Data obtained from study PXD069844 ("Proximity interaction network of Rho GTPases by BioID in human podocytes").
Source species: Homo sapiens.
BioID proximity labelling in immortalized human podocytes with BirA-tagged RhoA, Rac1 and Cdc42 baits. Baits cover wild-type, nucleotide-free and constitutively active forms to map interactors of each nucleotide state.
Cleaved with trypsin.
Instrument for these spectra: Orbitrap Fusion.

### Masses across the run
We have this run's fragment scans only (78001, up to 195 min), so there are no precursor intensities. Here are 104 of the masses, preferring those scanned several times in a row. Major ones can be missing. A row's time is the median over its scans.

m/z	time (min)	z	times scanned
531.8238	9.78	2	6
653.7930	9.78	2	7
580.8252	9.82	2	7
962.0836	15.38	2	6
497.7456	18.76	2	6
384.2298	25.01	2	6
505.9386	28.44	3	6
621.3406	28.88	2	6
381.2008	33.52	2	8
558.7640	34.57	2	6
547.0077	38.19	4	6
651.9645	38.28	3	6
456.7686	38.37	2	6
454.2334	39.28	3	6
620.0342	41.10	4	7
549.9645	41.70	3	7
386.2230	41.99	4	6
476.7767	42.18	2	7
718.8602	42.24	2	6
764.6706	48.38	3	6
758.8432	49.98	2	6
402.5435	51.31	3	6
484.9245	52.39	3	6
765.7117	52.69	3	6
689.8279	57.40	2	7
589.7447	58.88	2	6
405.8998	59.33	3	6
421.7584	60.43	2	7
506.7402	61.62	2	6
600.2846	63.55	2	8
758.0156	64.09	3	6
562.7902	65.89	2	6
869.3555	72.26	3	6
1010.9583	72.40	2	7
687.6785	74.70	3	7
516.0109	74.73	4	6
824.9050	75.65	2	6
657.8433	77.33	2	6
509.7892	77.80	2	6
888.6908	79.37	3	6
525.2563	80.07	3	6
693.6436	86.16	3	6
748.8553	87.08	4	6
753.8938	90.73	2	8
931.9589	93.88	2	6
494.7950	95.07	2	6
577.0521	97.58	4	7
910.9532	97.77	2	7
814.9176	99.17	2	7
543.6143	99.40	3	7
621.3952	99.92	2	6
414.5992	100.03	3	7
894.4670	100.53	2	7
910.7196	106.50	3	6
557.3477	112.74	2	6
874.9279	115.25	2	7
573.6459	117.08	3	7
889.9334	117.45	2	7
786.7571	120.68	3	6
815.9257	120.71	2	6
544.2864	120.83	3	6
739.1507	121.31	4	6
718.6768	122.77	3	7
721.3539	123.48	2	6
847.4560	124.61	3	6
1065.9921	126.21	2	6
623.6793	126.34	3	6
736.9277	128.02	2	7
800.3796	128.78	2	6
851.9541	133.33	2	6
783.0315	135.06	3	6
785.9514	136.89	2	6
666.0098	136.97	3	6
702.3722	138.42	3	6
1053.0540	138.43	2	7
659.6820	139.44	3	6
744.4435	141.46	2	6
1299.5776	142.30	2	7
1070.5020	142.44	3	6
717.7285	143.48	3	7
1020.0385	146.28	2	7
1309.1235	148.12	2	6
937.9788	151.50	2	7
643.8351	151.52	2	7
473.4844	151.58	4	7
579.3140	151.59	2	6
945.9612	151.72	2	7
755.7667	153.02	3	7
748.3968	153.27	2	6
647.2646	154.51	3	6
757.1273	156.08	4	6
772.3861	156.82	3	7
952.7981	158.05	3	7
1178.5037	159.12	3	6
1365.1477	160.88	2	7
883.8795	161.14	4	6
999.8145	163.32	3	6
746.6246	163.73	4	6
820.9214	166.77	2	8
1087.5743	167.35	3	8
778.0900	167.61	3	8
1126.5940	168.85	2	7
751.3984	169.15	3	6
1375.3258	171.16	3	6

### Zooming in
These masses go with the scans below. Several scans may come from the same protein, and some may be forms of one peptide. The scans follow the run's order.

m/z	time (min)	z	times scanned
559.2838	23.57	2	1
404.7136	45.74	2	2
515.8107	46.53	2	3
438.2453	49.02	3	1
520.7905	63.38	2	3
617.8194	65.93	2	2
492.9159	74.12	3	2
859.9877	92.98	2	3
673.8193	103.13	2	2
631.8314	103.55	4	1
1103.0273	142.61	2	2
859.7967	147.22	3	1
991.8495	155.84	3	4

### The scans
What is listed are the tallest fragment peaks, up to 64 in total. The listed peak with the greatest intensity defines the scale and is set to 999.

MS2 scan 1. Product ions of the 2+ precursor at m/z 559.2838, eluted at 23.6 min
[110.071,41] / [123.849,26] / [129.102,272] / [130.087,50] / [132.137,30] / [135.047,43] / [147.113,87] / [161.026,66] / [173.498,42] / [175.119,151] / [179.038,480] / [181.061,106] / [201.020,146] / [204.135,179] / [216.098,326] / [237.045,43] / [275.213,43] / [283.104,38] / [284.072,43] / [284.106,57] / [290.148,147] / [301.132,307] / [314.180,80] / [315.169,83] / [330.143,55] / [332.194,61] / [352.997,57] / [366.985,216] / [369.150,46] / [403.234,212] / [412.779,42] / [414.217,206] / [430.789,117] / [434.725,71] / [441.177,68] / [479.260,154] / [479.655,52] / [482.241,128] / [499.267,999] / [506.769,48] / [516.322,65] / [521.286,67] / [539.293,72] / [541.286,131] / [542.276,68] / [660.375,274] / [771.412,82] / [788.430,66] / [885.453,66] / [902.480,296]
Best candidate: SQNQGSLAQGK
Probability correct: 99%
Protein: Phosphatidylinositide phosphatase SAC2 (INPP5F, Q9Y2H2)
Fragment assignments:
ion	m/z
y1-H2O	129.102
y1-NH3	130.087
y1	147.113
y2	204.135
b2	216.098
y3-NH3	315.169
b3	330.143
y3	332.194
y4	403.234
b4-NH3	441.177
y10-H2O(2+)	506.769
y5	516.322
y7	660.375
y8-NH3	771.412
y8	788.430
y9-NH3	885.453
y9	902.480

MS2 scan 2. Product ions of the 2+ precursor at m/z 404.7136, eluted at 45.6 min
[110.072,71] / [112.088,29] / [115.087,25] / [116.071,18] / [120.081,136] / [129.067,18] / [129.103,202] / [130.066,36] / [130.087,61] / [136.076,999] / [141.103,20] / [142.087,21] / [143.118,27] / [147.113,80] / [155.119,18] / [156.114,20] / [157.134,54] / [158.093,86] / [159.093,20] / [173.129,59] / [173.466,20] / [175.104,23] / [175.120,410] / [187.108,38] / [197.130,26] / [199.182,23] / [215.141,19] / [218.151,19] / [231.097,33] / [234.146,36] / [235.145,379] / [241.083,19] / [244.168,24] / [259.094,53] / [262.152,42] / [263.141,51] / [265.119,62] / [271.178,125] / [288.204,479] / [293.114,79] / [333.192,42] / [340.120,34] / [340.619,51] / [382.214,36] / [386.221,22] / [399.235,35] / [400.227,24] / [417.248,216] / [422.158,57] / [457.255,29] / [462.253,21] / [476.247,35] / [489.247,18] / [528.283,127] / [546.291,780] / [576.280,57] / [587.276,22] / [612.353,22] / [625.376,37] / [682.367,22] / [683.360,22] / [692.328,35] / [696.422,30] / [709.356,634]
Best candidate: no peptide assigned

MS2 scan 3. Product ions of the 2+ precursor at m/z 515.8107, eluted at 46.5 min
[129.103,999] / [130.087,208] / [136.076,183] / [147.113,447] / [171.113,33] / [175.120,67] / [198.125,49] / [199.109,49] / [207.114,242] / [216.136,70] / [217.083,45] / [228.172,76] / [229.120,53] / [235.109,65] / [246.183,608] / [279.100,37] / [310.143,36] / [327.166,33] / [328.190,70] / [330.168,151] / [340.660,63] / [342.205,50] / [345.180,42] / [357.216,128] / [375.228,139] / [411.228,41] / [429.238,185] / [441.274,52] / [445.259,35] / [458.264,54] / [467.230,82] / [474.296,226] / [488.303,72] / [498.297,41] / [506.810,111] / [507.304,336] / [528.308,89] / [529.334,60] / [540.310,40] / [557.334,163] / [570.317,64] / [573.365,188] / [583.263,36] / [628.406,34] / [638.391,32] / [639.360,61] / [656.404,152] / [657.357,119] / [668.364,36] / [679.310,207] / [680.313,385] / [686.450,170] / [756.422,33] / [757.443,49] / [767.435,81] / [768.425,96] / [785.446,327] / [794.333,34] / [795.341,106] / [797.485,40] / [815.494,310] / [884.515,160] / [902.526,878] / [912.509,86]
Best candidate: KSELVVEVK
Probability correct: 99%
Protein: Cell surface glycoprotein MUC18 (MCAM, P43121)
Fragment assignments:
ion	m/z
y1-H2O	129.103
y1-NH3	130.087
y1	147.113
b2-H2O	198.125
b2-NH3	199.109
b2	216.136
int. SE	217.083
y2-H2O	228.172
int. VE	229.120
y2	246.183
b3-H2O	327.166
int. VVE	328.190
int. SEL	330.168
int. ELV	342.205
b3	345.180
y3-H2O	357.216
y3	375.228
int. SELV	429.238
int. ELVV	441.274
b4	458.264
y4	474.296
precursor-H2O(2+)	506.810
precursor-NH3(2+)	507.304
b5-NH3	540.310
b5	557.334
y5	573.365
a6	628.406
b6-H2O	638.391
b6	656.404
y6	686.450
b7-H2O	767.435
b7-NH3	768.425
b7	785.446
y7-H2O	797.485
y7	815.494
b8	884.515
y8	902.526

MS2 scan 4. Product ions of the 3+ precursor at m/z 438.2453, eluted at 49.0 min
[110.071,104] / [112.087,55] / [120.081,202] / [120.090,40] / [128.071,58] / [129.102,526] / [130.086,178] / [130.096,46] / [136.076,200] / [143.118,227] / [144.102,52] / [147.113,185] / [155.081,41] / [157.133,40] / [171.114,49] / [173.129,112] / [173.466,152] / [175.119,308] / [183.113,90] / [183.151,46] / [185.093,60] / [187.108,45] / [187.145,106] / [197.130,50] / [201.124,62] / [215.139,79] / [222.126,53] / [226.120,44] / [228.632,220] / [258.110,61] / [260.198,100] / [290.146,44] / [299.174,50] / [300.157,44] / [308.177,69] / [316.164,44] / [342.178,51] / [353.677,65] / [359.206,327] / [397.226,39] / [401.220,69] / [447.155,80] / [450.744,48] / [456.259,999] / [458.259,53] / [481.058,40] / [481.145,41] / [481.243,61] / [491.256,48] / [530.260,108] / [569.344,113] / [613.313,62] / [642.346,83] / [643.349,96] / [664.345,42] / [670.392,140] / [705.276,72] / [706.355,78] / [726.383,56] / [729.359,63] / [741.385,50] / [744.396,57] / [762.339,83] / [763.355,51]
Best candidate: SGKQEITLPPSR
Probability correct: 99%
Protein: Cell surface glycoprotein MUC18 (MCAM, P43121)
Fragment assignments:
ion	m/z
Imm-R-NH3	112.087
y1	175.119
y4(2+)	228.632
y3-NH3	342.178
y3	359.206
b4	401.220
y4	456.259
b5	530.260
y5	569.344
b6	643.349
y6	670.392
b7-H2O	726.383
b7	744.396

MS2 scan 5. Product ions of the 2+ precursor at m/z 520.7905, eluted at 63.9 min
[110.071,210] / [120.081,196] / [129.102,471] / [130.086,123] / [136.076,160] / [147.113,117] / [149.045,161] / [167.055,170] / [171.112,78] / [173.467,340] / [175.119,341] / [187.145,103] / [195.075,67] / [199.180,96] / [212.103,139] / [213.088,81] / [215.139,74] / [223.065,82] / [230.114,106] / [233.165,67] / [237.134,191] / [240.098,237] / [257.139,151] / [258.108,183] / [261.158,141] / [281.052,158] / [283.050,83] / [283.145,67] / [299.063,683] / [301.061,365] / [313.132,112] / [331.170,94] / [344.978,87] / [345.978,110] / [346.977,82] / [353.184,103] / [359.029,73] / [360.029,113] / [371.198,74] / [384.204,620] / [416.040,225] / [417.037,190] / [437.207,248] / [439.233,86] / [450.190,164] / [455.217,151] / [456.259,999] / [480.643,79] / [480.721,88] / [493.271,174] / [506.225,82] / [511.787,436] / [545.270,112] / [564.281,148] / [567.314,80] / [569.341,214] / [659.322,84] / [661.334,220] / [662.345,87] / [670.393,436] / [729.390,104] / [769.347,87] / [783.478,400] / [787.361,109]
Compared with scan 4, the neutral mass is about 272.15 Da lighter. Shared peaks include that scan's y1, y4, y5 and y6. Moved by the same mass: that scan's b5 to 258.108 (b2 here), b6 to 371.198 (b3 here).
Best candidate: QEITLPPSR
Probability correct: 99%
Protein: Cell surface glycoprotein MUC18 (MCAM, P43121)
Fragment assignments:
ion	m/z
y1	175.119
a2	230.114
b2-H2O	240.098
b2	258.108
b3-H2O	353.184
b3	371.198
y4-NH3	439.233
b4-NH3	455.217
y4	456.259
precursor-H2O(2+)	511.787
b5-H2O	567.314
y5	569.341
y6	670.393
y7	783.478

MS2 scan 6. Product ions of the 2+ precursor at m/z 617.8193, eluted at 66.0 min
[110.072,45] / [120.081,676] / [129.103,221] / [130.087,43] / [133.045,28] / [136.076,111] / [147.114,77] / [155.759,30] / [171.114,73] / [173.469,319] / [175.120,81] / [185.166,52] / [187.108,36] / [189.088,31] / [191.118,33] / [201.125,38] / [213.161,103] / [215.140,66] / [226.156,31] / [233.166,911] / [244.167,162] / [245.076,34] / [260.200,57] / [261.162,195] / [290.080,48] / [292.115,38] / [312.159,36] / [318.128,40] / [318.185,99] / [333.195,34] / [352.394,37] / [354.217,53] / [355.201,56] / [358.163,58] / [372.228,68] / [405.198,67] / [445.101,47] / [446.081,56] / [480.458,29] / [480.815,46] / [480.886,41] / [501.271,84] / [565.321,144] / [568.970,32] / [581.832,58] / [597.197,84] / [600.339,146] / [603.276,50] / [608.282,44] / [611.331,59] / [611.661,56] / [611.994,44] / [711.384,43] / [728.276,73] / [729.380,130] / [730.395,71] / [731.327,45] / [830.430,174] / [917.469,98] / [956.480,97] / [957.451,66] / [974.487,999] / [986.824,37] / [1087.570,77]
Best candidate: FLGSTEVEQPK
Probability correct: 99%
Protein: PTB domain-containing engulfment adapter protein 1 (GULP1, Q9UBP9)
Fragment assignments:
ion	m/z
Imm-F	120.081
y1-H2O	129.103
y1-NH3	130.087
y1	147.114
int. LG	171.114
int. ST	189.088
y2-H2O	226.156
a2	233.166
y2	244.167
b2	261.162
b3	318.185
y3-H2O	354.217
y3-NH3	355.201
int. EVE	358.163
y3	372.228
y4	501.271
y5	600.339
y6	729.380
y7	830.430
y8	917.469
y9-H2O	956.480
y9-NH3	957.451
y9	974.487
y10	1087.570

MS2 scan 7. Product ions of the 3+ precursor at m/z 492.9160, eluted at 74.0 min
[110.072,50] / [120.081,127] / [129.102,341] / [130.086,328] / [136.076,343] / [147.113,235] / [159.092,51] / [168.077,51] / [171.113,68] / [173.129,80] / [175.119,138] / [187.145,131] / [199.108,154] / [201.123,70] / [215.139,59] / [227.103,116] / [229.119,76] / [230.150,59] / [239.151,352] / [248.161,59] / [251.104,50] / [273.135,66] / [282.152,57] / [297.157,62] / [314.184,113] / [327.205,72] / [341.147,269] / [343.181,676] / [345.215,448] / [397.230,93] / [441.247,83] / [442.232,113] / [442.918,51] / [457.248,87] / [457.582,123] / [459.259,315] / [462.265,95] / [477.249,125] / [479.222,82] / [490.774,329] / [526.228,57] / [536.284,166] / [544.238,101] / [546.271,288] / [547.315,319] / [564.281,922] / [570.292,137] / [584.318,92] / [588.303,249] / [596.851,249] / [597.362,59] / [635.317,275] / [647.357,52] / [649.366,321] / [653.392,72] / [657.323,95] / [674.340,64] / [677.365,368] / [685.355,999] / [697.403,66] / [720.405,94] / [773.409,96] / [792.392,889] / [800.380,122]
Best candidate: TITTM(ox)IDGPQDLR
Probability correct: 65%
Also possible: something else - 35%
Protein: Tenascin-X (TNXB, P22105), if the peptide is right
Fragment assignments:
ion	m/z
y1	175.119
a2	187.145
b2	215.139
int. PQD	341.147
y6(2+)	343.181
y8(2+)	457.248
b5	564.281
b6	677.365
y6	685.355
b7	792.392
y7	800.380

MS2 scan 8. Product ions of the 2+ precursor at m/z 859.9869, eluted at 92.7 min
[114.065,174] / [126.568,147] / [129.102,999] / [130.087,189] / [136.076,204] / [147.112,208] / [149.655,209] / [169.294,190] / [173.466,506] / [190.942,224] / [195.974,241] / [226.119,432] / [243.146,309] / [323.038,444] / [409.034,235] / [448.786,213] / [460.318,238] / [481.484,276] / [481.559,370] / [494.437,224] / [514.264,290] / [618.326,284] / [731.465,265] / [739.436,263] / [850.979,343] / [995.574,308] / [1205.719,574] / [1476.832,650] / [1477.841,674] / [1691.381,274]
Best candidate: KNPSSPLYTTLGVITK
Probability correct: 90%
Protein: Ribosome biogenesis protein NSA2 homolog (NSA2, O95478)
Fragment assignments:
ion	m/z
y1-H2O	129.102
y1-NH3	130.087
Imm-Y	136.076
y1	147.112
b2-NH3	226.119
b2	243.146
y4	460.318
b5	514.264
y7	731.465
precursor-H2O(2+)	850.979
y9	995.574
y11	1205.719
y14	1476.832
y14+i	1477.841

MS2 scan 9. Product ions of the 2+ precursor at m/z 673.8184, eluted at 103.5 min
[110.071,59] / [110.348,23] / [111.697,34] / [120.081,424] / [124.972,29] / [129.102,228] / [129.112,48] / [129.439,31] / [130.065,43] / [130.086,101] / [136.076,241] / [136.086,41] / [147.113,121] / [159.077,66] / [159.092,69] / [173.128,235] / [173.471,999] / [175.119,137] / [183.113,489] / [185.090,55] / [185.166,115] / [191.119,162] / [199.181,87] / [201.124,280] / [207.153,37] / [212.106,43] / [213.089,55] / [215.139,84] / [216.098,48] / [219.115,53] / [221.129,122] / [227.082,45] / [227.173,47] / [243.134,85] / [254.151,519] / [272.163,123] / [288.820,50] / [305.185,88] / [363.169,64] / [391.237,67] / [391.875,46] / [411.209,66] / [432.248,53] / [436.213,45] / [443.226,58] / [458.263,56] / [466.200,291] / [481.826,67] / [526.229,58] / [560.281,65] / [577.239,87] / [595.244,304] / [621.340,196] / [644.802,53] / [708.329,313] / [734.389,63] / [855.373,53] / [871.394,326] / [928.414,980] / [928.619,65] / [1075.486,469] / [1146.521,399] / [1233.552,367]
Best candidate: ISAFGYLEC(cm)SAK
Probability correct: 99%
Protein: Rho-related GTP-binding protein RhoC (RHOC, P08134)
Fragment assignments:
ion	m/z
Imm-F	120.081
y1-H2O	129.102
y1-NH3	130.086
Imm-Y	136.076
y1	147.113
int. SA	159.077
a2	173.128
b2-H2O	183.113
int. AF-CO	191.119
b2	201.124
int. LE-CO	215.139
int. AF	219.115
int. LE	243.134
b3-H2O	254.151
b3	272.163
y3	305.185
int. SAFG	363.169
y4	466.200
y5-H2O	577.239
y5	595.244
y6	708.329
b7-H2O	734.389
y7	871.394
y8	928.414
y9	1075.486
y10	1146.521
y11	1233.552

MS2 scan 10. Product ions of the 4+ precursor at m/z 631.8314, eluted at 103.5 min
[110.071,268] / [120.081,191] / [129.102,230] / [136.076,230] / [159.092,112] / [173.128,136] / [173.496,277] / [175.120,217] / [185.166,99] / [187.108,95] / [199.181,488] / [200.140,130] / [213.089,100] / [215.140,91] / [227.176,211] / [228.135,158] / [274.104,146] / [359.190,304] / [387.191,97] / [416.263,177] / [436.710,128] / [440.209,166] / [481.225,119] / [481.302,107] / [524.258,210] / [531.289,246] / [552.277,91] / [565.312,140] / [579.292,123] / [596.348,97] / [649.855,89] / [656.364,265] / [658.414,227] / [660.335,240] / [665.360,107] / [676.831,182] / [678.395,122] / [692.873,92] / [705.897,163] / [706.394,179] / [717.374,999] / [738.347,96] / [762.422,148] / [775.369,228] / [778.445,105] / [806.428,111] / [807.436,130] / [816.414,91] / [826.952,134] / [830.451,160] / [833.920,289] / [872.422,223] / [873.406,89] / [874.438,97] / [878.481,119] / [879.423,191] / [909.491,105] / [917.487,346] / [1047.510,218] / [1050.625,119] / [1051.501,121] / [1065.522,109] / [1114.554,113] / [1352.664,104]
Best candidate: LLTAHELPLDAHVLEPDEDLQR
Probability correct: 99%
Protein: Splicing factor Cactin (CACTIN, Q8WUQ7)
Fragment assignments:
ion	m/z
Imm-H	110.071
y1	175.120
a2	199.181
b2	227.176
y3	416.263
y7(2+)	436.710
y4	531.289
b12(2+)	656.364
y5	660.335
b6	665.360
b13(2+)	705.897
b13(2+)+i	706.394
b14(2+)	762.422
y6	775.369
b7	778.445
y14-H2O(2+)	816.414
b15(2+)	826.952
y7	872.422
y9	1114.554

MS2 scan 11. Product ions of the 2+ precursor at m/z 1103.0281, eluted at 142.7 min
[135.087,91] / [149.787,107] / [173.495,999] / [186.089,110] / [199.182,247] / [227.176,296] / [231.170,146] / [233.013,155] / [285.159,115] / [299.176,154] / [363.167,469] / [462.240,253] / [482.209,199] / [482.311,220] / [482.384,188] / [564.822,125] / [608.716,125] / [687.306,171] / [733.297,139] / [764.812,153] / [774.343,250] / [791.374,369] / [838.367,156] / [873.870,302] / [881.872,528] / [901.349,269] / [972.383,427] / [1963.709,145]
Best candidate: YAQVTNNPENDGC(cm)INAVLLV
Probability correct: 60%
Also possible: something else - 40%
Protein: Ribosome biogenesis protein NSA2 homolog (NSA2, O95478), if the peptide is right
Fragment assignments:
ion	m/z
y2	231.170
b3	363.167
b4	462.240
b7-NH3	774.343
b7	791.374

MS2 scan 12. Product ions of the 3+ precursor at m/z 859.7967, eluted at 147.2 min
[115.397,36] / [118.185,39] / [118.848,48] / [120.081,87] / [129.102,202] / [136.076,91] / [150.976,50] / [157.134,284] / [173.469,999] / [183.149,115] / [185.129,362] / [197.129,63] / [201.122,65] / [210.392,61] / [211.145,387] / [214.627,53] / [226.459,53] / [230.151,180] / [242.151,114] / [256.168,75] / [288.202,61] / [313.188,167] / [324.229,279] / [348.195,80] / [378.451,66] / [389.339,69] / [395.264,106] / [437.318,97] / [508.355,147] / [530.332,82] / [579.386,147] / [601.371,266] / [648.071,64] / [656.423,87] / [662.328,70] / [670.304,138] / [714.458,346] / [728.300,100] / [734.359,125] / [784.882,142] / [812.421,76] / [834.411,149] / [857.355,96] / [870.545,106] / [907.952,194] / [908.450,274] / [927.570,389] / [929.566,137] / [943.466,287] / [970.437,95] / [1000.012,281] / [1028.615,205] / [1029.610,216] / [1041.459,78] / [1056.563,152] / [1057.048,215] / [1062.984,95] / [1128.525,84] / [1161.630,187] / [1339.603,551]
Best candidate: ALAPLLLAFVTKPNSALESC(cm)SFAR
Probability correct: 99%
Protein: Ran GTPase-activating protein 1 (RANGAP1, P46060)
Fragment assignments:
ion	m/z
Imm-F	120.081
a2	157.134
b2	185.129
b3	256.168
int. PLL	324.229
int. FVT	348.195
int. PLLL	437.318
int. PLLLA	508.355
b6	579.386
y12(2+)	670.304
y6	728.300
y13(2+)	734.359
y14(2+)	784.882
y15(2+)	834.411
y7	857.355
y16(2+)	907.952
y16(2+)+i	908.450
y17(2+)	943.466
y8	970.437
y18(2+)	1000.012
y9	1041.459
y19(2+)	1056.563
y10	1128.525
y21(2+)	1161.630
y12	1339.603
Likely also present: IGAAIQEELGYNC(cm)QTGGVIAEILR (3+, m/z 859.44): b3 242.151, b4 313.188, y4 530.332, y5 601.371, y6 714.458, b8 812.421, y8 870.545, y9 927.570, y10 1028.615

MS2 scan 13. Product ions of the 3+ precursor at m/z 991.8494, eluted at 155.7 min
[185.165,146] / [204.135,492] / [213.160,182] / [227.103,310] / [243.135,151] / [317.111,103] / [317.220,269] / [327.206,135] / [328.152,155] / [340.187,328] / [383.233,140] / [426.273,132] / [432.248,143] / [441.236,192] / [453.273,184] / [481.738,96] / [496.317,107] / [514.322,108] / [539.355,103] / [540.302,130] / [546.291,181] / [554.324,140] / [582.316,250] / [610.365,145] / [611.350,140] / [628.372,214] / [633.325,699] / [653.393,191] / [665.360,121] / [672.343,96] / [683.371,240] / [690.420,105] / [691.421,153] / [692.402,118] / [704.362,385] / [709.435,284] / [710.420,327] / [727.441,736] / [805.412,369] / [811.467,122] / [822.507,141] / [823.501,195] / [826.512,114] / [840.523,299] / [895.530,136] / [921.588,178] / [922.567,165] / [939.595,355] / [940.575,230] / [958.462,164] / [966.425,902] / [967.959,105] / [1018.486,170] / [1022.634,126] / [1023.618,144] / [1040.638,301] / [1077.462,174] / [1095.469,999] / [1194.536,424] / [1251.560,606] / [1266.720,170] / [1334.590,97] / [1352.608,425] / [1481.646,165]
Best candidate: VLSTLNVLVTPELLETGVEC(cm)TASNDLGK
Probability correct: 99%
Protein: Cell surface glycoprotein MUC18 (MCAM, P43121)
Fragment assignments:
ion	m/z
a2	185.165
y2	204.135
b2	213.160
int. PE	227.103
int. EL	243.135
int. SND	317.111
y3	317.220
int. LNV	327.206
int. TPE	328.152
int. PEL	340.187
b4-H2O	383.233
int. NVLV	426.273
y4	432.248
int. TPEL	441.236
int. PELL	453.273
b5-H2O	496.317
b5	514.322
y5	546.291
int. PELLE	582.316
b6-H2O	610.365
b6-NH3	611.350
b6	628.372
y6	633.325
y7	704.362
b7-H2O	709.435
b7-NH3	710.420
b7	727.441
y8	805.412
b8-H2O	822.507
b8-NH3	823.501
b8	840.523
b9-H2O	921.588
b9-NH3	922.567
b9	939.595
y18-H2O(2+)	958.462
y9	966.425
b10-H2O	1022.634
b10-NH3	1023.618
b10	1040.638
y10-H2O	1077.462
y10	1095.469
y11	1194.536
y12	1251.560
y13-H2O	1334.590
y13	1352.608
y14	1481.646

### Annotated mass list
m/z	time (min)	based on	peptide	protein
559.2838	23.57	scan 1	SQNQGSLAQGK	INPP5F
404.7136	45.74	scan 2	unlabelled	-
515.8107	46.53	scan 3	KSELVVEVK	MCAM
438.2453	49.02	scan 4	SGKQEITLPPSR	MCAM
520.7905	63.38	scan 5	QEITLPPSR	MCAM
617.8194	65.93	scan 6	FLGSTEVEQPK	GULP1
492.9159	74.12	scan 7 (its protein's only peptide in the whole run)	TITTM(ox)IDGPQDLR (uncertain)	TNXB, if the peptide is right (rests on one peptide)
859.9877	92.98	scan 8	KNPSSPLYTTLGVITK	NSA2
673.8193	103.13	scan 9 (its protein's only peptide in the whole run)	ISAFGYLEC(cm)SAK	RHOC (rests on one peptide)
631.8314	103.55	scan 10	LLTAHELPLDAHVLEPDEDLQR	CACTIN
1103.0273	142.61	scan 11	YAQVTNNPENDGC(cm)INAVLLV (uncertain)	NSA2, if the peptide is right
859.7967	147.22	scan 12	ALAPLLLAFVTKPNSALESC(cm)SFAR	RANGAP1
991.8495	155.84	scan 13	VLSTLNVLVTPELLETGVEC(cm)TASNDLGK	MCAM

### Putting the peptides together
- Scans 3, 4, 5 and 13: 4 peptides of Cell surface glycoprotein MUC18 (MCAM, P43121). These scans cover residues 480-507 and 593-613 of its 646 residues.